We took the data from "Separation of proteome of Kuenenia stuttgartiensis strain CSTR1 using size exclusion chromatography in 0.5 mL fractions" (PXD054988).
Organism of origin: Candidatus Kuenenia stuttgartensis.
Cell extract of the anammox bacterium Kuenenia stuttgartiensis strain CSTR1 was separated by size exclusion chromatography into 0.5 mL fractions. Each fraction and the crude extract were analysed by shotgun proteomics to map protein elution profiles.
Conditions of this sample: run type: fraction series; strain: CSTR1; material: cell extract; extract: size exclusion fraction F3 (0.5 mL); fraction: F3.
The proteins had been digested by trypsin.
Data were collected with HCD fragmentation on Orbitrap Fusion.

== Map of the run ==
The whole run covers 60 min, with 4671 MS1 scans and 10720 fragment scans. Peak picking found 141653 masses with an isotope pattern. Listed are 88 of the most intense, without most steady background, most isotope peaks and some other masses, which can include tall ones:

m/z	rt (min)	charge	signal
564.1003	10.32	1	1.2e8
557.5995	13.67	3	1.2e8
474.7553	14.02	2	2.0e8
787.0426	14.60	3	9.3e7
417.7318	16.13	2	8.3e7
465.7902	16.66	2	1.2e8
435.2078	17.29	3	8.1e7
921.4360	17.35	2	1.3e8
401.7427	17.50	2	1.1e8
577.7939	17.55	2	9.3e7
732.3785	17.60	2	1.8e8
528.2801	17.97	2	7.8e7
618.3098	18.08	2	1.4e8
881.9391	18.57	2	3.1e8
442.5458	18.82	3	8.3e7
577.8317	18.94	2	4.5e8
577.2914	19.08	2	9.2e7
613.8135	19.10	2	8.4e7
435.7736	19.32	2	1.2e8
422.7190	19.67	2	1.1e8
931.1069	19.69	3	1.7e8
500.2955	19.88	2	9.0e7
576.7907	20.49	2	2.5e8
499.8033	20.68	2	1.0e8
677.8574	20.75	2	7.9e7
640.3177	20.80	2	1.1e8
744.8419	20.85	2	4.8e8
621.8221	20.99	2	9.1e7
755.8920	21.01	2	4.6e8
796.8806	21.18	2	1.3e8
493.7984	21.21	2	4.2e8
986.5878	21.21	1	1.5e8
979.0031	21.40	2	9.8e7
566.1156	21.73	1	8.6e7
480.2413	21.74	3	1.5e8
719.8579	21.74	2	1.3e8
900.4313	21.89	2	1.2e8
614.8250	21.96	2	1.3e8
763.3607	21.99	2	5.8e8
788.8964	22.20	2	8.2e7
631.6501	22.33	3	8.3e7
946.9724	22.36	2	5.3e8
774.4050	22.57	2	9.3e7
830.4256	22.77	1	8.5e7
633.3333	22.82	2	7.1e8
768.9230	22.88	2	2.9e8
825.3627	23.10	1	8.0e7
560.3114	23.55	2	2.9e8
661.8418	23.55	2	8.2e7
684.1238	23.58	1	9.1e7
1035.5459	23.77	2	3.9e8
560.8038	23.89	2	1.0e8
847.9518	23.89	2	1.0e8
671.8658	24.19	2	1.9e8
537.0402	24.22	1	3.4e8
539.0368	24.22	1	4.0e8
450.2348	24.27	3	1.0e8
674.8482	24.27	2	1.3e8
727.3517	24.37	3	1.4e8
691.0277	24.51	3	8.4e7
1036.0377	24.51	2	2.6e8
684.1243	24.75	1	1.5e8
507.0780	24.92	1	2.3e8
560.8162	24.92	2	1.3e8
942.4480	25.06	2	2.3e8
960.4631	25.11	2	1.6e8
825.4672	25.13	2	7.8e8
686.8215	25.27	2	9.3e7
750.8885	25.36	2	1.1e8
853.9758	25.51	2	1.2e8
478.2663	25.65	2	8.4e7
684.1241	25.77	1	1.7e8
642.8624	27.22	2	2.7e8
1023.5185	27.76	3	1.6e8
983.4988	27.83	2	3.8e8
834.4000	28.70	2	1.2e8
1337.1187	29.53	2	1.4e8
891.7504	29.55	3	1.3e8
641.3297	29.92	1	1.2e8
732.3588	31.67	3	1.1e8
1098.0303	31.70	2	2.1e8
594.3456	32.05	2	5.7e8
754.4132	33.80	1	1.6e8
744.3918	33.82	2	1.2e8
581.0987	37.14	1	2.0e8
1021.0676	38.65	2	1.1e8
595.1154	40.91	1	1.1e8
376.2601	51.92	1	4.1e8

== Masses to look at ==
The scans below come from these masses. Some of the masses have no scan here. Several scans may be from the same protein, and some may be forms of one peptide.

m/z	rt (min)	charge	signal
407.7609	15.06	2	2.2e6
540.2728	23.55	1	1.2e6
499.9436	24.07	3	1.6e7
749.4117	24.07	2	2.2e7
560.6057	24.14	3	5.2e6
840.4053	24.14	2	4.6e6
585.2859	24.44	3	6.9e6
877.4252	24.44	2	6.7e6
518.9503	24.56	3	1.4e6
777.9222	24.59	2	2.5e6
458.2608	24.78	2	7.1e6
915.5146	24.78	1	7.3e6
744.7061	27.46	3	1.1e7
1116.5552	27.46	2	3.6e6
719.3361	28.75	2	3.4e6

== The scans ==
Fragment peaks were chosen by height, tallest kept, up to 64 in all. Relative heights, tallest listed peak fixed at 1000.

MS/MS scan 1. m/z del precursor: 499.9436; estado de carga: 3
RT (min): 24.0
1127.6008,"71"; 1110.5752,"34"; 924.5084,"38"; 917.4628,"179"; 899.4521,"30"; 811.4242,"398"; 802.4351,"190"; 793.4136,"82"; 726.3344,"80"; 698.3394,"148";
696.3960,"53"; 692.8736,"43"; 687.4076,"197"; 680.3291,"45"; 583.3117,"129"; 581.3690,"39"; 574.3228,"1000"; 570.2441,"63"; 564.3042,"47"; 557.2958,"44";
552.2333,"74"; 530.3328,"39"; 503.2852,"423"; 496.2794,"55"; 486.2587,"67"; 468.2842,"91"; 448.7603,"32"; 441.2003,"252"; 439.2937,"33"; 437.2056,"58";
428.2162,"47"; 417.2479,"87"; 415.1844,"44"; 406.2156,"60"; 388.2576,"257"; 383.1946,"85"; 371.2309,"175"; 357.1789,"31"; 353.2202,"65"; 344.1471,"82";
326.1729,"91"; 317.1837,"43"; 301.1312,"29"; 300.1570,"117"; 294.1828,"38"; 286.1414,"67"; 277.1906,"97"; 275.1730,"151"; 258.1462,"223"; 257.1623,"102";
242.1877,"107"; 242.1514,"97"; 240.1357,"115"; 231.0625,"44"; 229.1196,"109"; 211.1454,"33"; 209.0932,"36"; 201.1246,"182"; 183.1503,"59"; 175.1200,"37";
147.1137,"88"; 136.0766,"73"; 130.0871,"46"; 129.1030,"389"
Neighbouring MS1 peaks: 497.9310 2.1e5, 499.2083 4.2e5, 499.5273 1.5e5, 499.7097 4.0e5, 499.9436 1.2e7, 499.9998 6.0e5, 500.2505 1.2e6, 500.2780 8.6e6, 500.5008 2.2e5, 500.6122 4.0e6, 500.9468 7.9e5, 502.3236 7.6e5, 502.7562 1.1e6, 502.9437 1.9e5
Best hit: IKEPLDDLADLQK
Confidence: very strong
Peaks accounted for: 147.1137: y1, 275.1730: y2, 388.2576: y3, 503.2852: y4, 574.3228: y5, 687.4076: y6, 802.4351: y7, 917.4628: y8, 1127.6008: y10, 564.3042: y10++, 692.8736: y12++, 242.1877: b2, 371.2309: b3, 468.2842: b4, 581.3690: b5, 696.3960: b6, 811.4242: b7, 406.2156: b7++, 924.5084: b8, 1110.5752: b10, 129.1030: y1-H2O, 130.0871: y1-NH3, 257.1623: y2-H2O, 258.1462: y2-NH3, 486.2587: y4-NH3, 557.2958: y5-NH3, 899.4521: y8-H2O, 353.2202: b3-H2O, 793.4136: b7-H2O, 183.1503: int PL-CO, 201.1246: int LD-CO, 211.1454: int PL, 229.1196: int LD, 231.0625: int DD, 242.1514: int LQ, 300.1570: int DLA, 326.1729: int PLD, 344.1471: int LDD, 357.1789: int DLQ, 415.1844: int DDLA, 428.2162: int ADLQ, 441.2003: int PLDD

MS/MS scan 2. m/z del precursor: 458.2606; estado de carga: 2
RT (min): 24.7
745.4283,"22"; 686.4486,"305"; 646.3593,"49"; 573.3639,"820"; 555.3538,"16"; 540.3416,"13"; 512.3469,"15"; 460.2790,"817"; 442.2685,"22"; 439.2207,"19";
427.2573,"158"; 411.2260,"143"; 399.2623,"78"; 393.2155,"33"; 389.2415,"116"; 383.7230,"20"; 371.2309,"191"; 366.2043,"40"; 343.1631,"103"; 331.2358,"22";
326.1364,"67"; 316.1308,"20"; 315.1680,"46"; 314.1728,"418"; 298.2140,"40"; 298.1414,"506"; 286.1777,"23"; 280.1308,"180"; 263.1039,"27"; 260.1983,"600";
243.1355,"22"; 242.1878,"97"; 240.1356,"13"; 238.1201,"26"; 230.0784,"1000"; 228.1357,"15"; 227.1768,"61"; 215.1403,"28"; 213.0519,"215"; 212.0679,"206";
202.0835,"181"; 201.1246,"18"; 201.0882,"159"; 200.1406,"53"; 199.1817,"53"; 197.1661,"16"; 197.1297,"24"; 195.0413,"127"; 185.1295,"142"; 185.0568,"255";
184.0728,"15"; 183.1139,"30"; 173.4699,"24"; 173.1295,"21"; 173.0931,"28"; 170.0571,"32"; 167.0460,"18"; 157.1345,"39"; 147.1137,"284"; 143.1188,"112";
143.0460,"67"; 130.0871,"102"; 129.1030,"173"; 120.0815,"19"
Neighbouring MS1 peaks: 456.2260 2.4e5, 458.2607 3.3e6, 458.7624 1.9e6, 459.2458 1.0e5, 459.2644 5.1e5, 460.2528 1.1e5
Best hit: DNILAEIK
Confidence: very strong
Peaks accounted for: 147.1137: y1, 260.1983: y2, 389.2415: y3, 460.2790: y4, 573.3639: y5, 686.4486: y6, 230.0784: b2, 343.1631: b3, 129.1030: y1-H2O, 130.0871: y1-NH3, 242.1878: y2-H2O, 371.2309: y3-H2O, 442.2685: y4-H2O, 555.3538: y5-H2O, 212.0679: b2-H2O, 213.0519: b2-NH3, 326.1364: b3-NH3, 439.2207: b4-NH3, 202.0835: a2, 315.1680: a3, 157.1345: int LA-CO, 173.0931: int AE-CO, 185.1295: int LA, 199.1817: int IL-CO, 200.1406: int NI-CO, 201.0882: int AE, 215.1403: int EI-CO, 227.1768: int IL, 228.1357: int NI, 243.1355: int EI, 298.2140: int ILA, 314.1728: int LAE, 427.2573: int ILAE

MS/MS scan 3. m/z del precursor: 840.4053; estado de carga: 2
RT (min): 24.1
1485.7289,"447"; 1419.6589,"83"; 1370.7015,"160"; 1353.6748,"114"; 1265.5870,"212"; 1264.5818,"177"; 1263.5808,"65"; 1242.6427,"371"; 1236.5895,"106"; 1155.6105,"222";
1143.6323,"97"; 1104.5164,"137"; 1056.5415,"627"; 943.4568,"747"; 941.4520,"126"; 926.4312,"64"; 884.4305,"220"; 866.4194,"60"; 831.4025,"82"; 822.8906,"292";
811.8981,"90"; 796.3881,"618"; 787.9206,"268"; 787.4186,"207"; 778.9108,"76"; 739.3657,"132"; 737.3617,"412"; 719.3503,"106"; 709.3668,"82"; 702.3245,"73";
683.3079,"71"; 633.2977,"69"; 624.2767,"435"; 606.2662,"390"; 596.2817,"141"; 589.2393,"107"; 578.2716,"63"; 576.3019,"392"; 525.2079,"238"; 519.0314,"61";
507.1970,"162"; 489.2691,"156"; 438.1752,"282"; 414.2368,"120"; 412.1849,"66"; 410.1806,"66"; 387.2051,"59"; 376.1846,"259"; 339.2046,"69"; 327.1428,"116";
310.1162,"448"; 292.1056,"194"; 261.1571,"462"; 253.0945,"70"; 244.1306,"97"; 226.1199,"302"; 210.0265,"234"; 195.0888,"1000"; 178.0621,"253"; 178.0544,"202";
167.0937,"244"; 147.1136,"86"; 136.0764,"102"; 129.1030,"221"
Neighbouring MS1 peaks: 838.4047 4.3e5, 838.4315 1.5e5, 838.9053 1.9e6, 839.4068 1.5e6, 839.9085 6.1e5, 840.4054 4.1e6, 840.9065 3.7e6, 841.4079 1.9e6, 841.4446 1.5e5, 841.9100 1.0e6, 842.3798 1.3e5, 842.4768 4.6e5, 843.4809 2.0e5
Best hit: GHDQSVIFGYSLDNK
Confidence: very strong
Peaks accounted for: 147.1136: y1, 261.1571: y2, 376.1846: y3, 489.2691: y4, 576.3019: y5, 739.3657: y6, 796.3881: y7, 943.4568: y8, 1056.5415: y9, 1155.6105: y10, 1242.6427: y11, 1370.7015: y12, 1485.7289: y13, 811.8981: y14++, 195.0888: b2, 310.1162: b3, 438.1752: b4, 525.2079: b5, 624.2767: b6, 737.3617: b7, 884.4305: b8, 941.4520: b9, 1104.5164: b10, 596.2817: b11++, 1419.6589: b13, 129.1030: y1-H2O, 244.1306: y2-NH3, 926.4312: y8-NH3, 1353.6748: y12-NH3, 292.1056: b3-H2O, 507.1970: b5-H2O, 606.2662: b6-H2O, 719.3503: b7-H2O, 866.4194: b8-H2O, 167.0937: a2, 410.1806: a4, 709.3668: a7, 831.4025: parent-H2O++, 253.0945: int HD, 136.0764: Imm-Y

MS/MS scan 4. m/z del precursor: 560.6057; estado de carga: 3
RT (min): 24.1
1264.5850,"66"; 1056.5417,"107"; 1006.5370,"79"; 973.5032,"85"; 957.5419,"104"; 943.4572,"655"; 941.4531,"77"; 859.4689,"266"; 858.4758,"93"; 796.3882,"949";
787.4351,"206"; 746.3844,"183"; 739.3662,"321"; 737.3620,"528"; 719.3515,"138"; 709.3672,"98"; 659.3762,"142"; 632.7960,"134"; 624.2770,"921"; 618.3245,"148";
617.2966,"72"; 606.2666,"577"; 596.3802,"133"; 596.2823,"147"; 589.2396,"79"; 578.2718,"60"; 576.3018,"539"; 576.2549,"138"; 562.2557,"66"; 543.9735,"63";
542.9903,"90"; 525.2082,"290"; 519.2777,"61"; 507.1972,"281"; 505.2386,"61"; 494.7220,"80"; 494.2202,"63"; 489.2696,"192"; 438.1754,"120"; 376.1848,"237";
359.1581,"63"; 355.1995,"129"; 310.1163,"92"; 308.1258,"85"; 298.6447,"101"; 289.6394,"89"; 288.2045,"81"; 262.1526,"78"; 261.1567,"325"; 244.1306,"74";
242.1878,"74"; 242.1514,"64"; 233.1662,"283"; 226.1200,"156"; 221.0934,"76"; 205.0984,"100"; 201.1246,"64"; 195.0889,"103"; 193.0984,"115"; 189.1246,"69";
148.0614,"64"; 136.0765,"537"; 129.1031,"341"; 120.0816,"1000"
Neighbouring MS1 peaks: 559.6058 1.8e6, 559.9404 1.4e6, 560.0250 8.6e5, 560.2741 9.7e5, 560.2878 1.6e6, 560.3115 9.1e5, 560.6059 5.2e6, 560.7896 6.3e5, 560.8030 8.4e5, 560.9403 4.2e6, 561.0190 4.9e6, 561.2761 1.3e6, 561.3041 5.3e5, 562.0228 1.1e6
The same neutral mass as scan 3, in a different charge state and at about the same time. The peaks in common include that scan's y2, y3, y4, y5, y6, y7, y8 and y9.
Best hit: GHDQSVIFGYSLDNK
Confidence: very strong
Peaks accounted for: 261.1567: y2, 376.1848: y3, 489.2696: y4, 576.3018: y5, 739.3662: y6, 796.3882: y7, 943.4572: y8, 1056.5417: y9, 195.0889: b2, 310.1163: b3, 438.1754: b4, 525.2082: b5, 624.2770: b6, 737.3620: b7, 941.4531: b9, 596.2823: b11++, 129.1031: y1-H2O, 244.1306: y2-NH3, 359.1581: y3-NH3, 507.1972: b5-H2O, 606.2666: b6-H2O, 719.3515: b7-H2O, 709.3672: a7, 193.0984: int GY-CO, 201.1246: int SL, 205.0984: int FG, 221.0934: int GY, 308.1258: int GYS, 120.0816: Imm-F, 136.0765: Imm-Y

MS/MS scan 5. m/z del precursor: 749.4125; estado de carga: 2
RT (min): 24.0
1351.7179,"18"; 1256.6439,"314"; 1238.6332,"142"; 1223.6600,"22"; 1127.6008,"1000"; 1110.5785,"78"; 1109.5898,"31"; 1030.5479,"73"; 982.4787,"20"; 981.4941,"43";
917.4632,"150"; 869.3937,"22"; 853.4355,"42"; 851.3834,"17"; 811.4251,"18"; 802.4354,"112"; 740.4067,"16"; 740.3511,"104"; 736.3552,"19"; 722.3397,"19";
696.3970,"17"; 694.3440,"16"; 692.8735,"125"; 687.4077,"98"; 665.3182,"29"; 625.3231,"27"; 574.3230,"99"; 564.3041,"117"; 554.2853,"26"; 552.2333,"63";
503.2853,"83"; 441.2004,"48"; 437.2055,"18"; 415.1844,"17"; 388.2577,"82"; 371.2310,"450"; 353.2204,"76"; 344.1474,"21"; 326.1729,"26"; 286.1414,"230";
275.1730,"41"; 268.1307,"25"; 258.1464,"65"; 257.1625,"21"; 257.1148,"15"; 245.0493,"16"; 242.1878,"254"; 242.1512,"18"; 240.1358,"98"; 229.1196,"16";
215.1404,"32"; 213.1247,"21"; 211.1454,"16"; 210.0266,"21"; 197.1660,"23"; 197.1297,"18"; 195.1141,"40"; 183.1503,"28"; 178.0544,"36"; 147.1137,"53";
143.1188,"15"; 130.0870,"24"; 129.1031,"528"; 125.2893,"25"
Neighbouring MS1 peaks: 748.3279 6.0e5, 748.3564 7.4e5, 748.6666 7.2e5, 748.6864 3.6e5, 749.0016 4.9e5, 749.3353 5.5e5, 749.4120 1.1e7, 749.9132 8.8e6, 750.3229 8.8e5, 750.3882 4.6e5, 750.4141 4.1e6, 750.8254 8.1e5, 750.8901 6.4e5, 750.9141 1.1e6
Same neutral mass as scan 1, in a different charge state and at about the same time. Shared peaks include that scan's y4, y5, y6, y7, y8, y10, y10++ and y12++.
Best hit: IKEPLDDLADLQK
Confidence: very strong
Peaks accounted for: 147.1137: y1, 275.1730: y2, 388.2577: y3, 503.2853: y4, 574.3230: y5, 687.4077: y6, 802.4354: y7, 917.4632: y8, 1030.5479: y9, 1127.6008: y10, 564.3041: y10++, 1256.6439: y11, 692.8735: y12++, 242.1878: b2, 371.2310: b3, 696.3970: b6, 811.4251: b7, 1110.5785: b10, 1223.6600: b11, 1351.7179: b12, 129.1031: y1-H2O, 130.0870: y1-NH3, 257.1625: y2-H2O, 258.1464: y2-NH3, 1109.5898: y10-H2O, 1238.6332: y11-H2O, 353.2204: b3-H2O, 740.4067: parent-H2O++, 183.1503: int PL-CO, 211.1454: int PL, 229.1196: int LD, 242.1512: int LQ, 326.1729: int PLD, 344.1474: int LDD, 415.1844: int DDLA, 441.2004: int PLDD, 554.2853: int PLDDL, 625.3231: int PLDDLA

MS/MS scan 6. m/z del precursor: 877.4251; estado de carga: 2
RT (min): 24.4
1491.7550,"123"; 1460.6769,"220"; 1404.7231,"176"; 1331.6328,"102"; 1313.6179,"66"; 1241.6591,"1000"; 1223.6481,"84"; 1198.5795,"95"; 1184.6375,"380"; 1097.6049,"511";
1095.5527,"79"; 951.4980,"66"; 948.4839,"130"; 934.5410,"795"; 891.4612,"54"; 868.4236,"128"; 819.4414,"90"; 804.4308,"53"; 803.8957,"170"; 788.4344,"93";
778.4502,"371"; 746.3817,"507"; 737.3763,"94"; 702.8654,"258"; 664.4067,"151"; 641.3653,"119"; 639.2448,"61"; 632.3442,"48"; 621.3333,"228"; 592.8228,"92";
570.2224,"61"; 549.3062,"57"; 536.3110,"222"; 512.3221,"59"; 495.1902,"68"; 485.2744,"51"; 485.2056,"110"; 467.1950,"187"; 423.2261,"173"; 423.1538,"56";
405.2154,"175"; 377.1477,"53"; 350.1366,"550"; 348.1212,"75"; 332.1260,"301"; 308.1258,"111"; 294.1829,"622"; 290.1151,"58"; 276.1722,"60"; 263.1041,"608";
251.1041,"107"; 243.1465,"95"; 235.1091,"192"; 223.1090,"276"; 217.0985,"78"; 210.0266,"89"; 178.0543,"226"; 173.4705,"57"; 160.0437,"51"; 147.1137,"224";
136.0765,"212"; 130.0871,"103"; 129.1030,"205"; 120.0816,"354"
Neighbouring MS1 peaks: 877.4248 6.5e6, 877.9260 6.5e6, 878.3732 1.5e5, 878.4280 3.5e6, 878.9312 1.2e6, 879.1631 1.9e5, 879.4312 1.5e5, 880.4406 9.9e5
Best hit: FDSYGSYGVNKLEFK
Confidence: very strong
Peaks accounted for: 147.1137: y1, 294.1829: y2, 423.2261: y3, 536.3110: y4, 664.4067: y5, 778.4502: y6, 934.5410: y8, 1097.6049: y9, 549.3062: y9++, 1184.6375: y10, 592.8228: y10++, 1241.6591: y11, 621.3333: y11++, 1404.7231: y12, 702.8654: y12++, 1491.7550: y13, 746.3817: y13++, 803.8957: y14++, 263.1041: b2, 350.1366: b3, 570.2224: b5, 1331.6328: b12, 1460.6769: b13, 129.1030: y1-H2O, 130.0871: y1-NH3, 276.1722: y2-H2O, 405.2154: y3-H2O, 1223.6481: y11-H2O, 737.3763: y13-H2O++, 332.1260: b3-H2O, 495.1902: b4-H2O, 639.2448: b6-H2O, 1313.6179: b12-H2O, 235.1091: a2, 868.4236: parent-H2O++, 223.1090: int SY-CO, 243.1465: int NK, 251.1041: int SY, 290.1151: int SYG-H2O, 308.1258: int SYG, 423.1538: int DSYG, 485.2744: int NKLE, 120.0816: Imm-F, 136.0765: Imm-Y

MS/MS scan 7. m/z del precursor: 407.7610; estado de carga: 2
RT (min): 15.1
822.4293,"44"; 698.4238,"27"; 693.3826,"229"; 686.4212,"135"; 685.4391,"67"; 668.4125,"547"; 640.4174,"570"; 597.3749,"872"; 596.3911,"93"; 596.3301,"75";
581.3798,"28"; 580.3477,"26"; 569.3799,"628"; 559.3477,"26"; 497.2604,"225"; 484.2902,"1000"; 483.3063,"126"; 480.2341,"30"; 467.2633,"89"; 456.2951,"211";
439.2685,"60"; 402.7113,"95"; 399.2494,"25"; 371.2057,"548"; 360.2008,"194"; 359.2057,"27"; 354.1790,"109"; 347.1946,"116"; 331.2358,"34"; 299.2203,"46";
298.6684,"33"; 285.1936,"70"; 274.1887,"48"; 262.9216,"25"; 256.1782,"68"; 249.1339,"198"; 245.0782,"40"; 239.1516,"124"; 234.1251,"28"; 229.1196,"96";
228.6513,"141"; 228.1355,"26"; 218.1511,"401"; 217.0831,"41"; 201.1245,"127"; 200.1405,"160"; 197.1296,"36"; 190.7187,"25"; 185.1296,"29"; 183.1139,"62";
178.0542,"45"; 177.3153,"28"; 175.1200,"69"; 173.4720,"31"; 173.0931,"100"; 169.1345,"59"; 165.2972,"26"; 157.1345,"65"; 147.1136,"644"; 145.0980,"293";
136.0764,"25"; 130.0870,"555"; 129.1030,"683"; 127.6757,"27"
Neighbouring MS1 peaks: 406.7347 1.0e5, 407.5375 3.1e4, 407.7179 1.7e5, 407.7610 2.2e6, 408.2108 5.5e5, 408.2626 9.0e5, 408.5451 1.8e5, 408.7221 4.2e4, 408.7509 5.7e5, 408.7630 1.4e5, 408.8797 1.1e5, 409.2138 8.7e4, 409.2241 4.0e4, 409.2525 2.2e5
Best hit: VRDIIAK
Confidence: very strong
Peaks accounted for: 147.1136: y1, 218.1511: y2, 331.2358: y3, 559.3477: y5, 256.1782: b2, 371.2057: b3, 484.2902: b4, 597.3749: b5, 668.4125: b6, 129.1030: y1-H2O, 130.0870: y1-NH3, 200.1405: y2-H2O, 201.1245: y2-NH3, 698.4238: y6-NH3, 239.1516: b2-NH3, 354.1790: b3-NH3, 467.2633: b4-NH3, 580.3477: b5-NH3, 456.2951: a4, 569.3799: a5, 640.4174: a6, 399.2494: parent-NH3++, 157.1345: int IA-CO, 185.1296: int IA, 229.1196: int DI

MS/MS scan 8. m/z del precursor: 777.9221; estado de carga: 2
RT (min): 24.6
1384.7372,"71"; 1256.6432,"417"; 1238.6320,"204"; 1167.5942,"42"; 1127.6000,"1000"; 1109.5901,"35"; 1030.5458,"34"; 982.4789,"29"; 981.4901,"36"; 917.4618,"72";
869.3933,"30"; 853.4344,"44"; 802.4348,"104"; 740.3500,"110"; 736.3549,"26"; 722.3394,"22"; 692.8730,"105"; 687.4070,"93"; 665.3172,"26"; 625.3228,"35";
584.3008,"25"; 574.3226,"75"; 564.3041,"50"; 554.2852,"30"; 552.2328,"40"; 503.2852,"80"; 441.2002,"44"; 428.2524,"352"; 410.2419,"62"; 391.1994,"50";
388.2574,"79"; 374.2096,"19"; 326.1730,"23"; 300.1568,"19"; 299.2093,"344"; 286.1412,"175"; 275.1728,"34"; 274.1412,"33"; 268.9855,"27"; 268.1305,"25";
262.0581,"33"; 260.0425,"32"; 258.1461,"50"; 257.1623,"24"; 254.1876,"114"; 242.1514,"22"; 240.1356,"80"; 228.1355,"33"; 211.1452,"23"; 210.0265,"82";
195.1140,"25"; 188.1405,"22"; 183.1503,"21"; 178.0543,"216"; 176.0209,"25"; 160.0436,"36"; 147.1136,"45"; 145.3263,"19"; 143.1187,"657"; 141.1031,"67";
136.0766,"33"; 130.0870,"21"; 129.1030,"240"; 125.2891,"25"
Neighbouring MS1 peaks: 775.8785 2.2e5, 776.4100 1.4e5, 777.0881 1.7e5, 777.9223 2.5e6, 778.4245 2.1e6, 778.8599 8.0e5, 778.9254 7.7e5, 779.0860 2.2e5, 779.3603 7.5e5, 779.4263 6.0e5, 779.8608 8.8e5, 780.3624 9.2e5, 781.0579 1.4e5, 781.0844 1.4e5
Against scan 5, this peptide measures about 57.02 Da heavier. The peaks in common include that scan's y6, y7, y8, y9, y10, y10++, y11 and y12++. Moved by the same mass: that scan's b2 to 299.2093, b3 to 428.2524, b10 to 1167.5942.
Best hit: [Carbamidomethyl]-IKEPLDDLADLQK
Confidence: strong
Peaks accounted for: 147.1136: y1, 275.1728: y2, 388.2574: y3, 503.2852: y4, 574.3226: y5, 687.4070: y6, 802.4348: y7, 917.4618: y8, 1030.5458: y9, 1127.6000: y10, 564.3041: y10++, 1256.6432: y11, 1384.7372: y12, 692.8730: y12++, 299.2093: b2, 428.2524: b3, 1167.5942: b10, 584.3008: b10++, 129.1030: y1-H2O, 130.0870: y1-NH3, 257.1623: y2-H2O, 258.1461: y2-NH3, 1109.5901: y10-H2O, 1238.6320: y11-H2O, 410.2419: b3-H2O, 143.1187: a1, 183.1503: int PL-CO, 211.1452: int PL, 242.1514: int LQ, 300.1568: int DLA, 326.1730: int PLD, 441.2002: int PLDD, 554.2852: int PLDDL, 625.3228: int PLDDLA

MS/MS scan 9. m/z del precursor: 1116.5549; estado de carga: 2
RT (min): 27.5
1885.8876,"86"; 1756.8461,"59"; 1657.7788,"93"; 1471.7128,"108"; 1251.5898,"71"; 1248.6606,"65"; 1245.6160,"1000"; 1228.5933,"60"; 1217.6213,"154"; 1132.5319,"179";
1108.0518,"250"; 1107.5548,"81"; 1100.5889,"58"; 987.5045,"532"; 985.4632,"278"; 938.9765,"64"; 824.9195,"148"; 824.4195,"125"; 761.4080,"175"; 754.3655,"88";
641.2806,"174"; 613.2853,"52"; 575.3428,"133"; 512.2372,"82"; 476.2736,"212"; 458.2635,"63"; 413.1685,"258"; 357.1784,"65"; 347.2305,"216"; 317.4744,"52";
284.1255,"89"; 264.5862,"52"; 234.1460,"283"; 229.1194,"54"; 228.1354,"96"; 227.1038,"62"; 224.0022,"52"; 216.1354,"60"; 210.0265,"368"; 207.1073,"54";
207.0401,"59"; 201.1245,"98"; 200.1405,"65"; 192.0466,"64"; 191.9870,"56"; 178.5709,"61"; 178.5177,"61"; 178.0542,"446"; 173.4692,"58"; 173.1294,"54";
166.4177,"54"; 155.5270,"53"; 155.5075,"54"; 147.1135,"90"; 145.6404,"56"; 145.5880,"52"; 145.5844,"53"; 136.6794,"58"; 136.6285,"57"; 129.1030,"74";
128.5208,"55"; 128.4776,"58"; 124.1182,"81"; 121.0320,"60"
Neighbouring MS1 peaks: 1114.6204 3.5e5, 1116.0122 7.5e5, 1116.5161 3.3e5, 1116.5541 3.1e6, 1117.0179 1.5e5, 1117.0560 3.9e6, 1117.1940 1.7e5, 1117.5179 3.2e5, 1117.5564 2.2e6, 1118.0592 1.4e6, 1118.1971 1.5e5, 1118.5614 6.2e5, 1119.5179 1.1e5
Best hit: NLEIDREDFLPEGEVELSK
Confidence: very strong
Peaks accounted for: 147.1135: y1, 234.1460: y2, 347.2305: y3, 476.2736: y4, 575.3428: y5, 761.4080: y7, 987.5045: y9, 1100.5889: y10, 824.4195: y14++, 228.1354: b2, 357.1784: b3, 985.4632: b8, 1132.5319: b9, 1245.6160: b10, 1471.7128: b12, 1657.7788: b14, 1756.8461: b15, 1885.8876: b16, 129.1030: y1-H2O, 216.1354: y2-H2O, 458.2635: y4-H2O, 1228.5933: b10-NH3, 200.1405: a2, 1217.6213: a10, 1107.5548: parent-H2O++, 1108.0518: parent-NH3++, 173.1294: int LS-CO, 201.1245: int LS, 227.1038: int PE, 229.1194: int ID, 284.1255: int PEG, 413.1685: int PEGE, 512.2372: int PEGEV, 641.2806: int PEGEVE, 824.9195: y14++ isotope

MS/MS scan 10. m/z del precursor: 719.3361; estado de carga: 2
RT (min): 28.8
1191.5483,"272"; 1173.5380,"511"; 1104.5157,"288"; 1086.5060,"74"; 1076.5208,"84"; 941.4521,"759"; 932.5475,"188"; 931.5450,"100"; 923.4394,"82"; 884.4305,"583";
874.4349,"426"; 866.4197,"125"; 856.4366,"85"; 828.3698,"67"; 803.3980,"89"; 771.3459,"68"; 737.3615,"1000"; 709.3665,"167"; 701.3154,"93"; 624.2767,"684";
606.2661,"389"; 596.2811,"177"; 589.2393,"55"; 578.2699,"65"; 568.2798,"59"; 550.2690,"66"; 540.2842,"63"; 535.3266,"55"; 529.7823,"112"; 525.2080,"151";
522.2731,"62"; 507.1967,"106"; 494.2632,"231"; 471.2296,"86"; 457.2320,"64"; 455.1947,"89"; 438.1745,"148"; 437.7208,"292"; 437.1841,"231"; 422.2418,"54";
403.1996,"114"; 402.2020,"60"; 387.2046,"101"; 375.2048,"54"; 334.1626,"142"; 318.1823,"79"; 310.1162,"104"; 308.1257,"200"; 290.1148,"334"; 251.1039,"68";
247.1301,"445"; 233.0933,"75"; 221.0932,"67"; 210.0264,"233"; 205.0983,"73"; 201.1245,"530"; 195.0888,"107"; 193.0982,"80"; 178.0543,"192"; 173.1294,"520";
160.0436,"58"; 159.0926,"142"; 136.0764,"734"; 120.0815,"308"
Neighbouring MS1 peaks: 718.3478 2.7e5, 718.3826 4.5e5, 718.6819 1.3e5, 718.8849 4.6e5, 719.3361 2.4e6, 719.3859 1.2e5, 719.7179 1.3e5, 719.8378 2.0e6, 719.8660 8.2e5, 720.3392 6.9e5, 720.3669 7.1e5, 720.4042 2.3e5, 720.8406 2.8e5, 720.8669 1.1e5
Compared with scan 4, the neutral mass is about 242.14 Da lighter. Recurring here: that scan's b2, b3, b4, b5, b6, b7, b9 and b11++. Shifted by that mass: scan 4's y4 to 247.1301 (y2 here), y5 to 334.1626 (y3 here), y8 to 701.3154 (y6 here).
Best hit: GHDQSVIFGYSLD
Confidence: very strong
Peaks accounted for: 247.1301: y2, 334.1626: y3, 701.3154: y6, 195.0888: b2, 310.1162: b3, 438.1745: b4, 525.2080: b5, 624.2767: b6, 737.3615: b7, 884.4305: b8, 941.4521: b9, 471.2296: b9++, 1104.5157: b10, 1191.5483: b11, 596.2811: b11++, 507.1967: b5-H2O, 606.2661: b6-H2O, 866.4197: b8-H2O, 923.4394: b9-H2O, 1086.5060: b10-H2O, 1173.5380: b11-H2O, 709.3665: a7, 856.4366: a8, 1076.5208: a10, 173.1294: int SL-CO, 193.0982: int GY-CO, 201.1245: int SL, 205.0983: int FG, 221.0932: int GY, 233.0933: int YS-H2O, 251.1039: int YS, 290.1148: int GYS-H2O, 308.1257: int GYS, 318.1823: int IFG, 455.1947: int FGYS, 120.0815: Imm-F, 136.0764: Imm-Y

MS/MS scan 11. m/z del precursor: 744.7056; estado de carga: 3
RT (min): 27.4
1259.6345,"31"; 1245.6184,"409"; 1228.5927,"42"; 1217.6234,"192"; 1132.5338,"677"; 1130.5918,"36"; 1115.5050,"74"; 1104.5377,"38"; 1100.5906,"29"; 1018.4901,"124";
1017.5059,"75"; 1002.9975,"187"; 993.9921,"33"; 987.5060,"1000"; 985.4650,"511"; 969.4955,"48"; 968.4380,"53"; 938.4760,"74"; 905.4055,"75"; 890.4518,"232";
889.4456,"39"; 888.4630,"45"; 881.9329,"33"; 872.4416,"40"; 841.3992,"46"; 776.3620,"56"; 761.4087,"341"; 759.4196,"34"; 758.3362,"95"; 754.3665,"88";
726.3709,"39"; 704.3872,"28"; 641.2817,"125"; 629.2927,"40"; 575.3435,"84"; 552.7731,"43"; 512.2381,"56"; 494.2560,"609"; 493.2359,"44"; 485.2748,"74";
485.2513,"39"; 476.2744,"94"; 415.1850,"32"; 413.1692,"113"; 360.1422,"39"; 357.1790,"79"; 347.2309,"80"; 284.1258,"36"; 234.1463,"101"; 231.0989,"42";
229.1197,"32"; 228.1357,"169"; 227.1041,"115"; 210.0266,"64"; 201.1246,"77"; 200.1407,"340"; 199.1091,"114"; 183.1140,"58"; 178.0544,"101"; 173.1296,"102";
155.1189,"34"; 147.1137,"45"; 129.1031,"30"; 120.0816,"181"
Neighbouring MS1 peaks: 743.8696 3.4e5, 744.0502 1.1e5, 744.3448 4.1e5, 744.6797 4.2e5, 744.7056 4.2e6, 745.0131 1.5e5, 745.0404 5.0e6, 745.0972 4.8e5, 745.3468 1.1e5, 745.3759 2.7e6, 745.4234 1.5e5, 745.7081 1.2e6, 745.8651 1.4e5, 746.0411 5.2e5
The same neutral mass as scan 9, in a different charge state and at about the same time. Shared peaks include scan 9's y1, y2, y3, y4, y5, y7, y9 and y10.
Best hit: NLEIDREDFLPEGEVELSK
Confidence: very strong
Peaks accounted for: 147.1137: y1, 234.1463: y2, 347.2309: y3, 476.2744: y4, 575.3435: y5, 704.3872: y6, 761.4087: y7, 890.4518: y8, 987.5060: y9, 494.2560: y9++, 1100.5906: y10, 881.9329: y15++, 938.4760: y16++, 1002.9975: y17++, 228.1357: b2, 357.1790: b3, 985.4650: b8, 493.2359: b8++, 1132.5338: b9, 1245.6184: b10, 129.1031: y1-H2O, 872.4416: y8-H2O, 969.4955: y9-H2O, 485.2513: y9-H2O++, 993.9921: y17-H2O++, 968.4380: b8-NH3, 1115.5050: b9-NH3, 1228.5927: b10-NH3, 200.1407: a2, 1104.5377: a9, 1217.6234: a10, 173.1296: int LS-CO, 183.1140: int LS-H2O, 199.1091: int PE-CO, 201.1246: int LS, 227.1041: int PE, 229.1197: int ID, 284.1258: int PEG, 413.1692: int PEGE, 415.1850: int EGEV, 512.2381: int PEGEV, 641.2817: int PEGEVE, 120.0816: Imm-F

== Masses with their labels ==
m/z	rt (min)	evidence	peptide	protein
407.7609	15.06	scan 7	VRDIIAK	DUF4340 domain-containing protein (Q1Q2S8)
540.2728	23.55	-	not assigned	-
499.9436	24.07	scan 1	IKEPLDDLADLQK	DUF4340 domain-containing protein (Q1Q2S8)
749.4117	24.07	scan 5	IKEPLDDLADLQK	DUF4340 domain-containing protein (Q1Q2S8)
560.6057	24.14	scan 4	GHDQSVIFGYSLDNK	DUF4340 domain-containing protein (Q1Q2S8)
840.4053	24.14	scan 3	GHDQSVIFGYSLDNK	DUF4340 domain-containing protein (Q1Q2S8)
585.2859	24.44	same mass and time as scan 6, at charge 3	FDSYGSYGVNKLEFK	DUF4340 domain-containing protein (Q1Q2S8)
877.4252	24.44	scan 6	FDSYGSYGVNKLEFK	DUF4340 domain-containing protein (Q1Q2S8)
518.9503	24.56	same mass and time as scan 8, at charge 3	[Carbamidomethyl]-IKEPLDDLADLQK	DUF4340 domain-containing protein (Q1Q2S8)
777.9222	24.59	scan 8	[Carbamidomethyl]-IKEPLDDLADLQK	DUF4340 domain-containing protein (Q1Q2S8)
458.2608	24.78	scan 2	DNILAEIK	DUF4340 domain-containing protein (Q1Q2S8)
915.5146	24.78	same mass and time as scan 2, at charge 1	DNILAEIK	DUF4340 domain-containing protein (Q1Q2S8)
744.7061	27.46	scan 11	NLEIDREDFLPEGEVELSK	DUF4340 domain-containing protein (Q1Q2S8)
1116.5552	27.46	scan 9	NLEIDREDFLPEGEVELSK	DUF4340 domain-containing protein (Q1Q2S8)
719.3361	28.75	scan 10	GHDQSVIFGYSLD	DUF4340 domain-containing protein (Q1Q2S8)

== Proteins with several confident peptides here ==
- Scans 1, 2, 3, 4, 5, 6, 7, 8, 9, 10 and 11: 7 peptides of DUF4340 domain-containing protein (KsCSTR_20450, Q1Q2S8, Kuenenia stuttgartiensis). These scans cover residues 224-243, 246-264, 280-294, 310-317 and 331-345 of its 809 residues.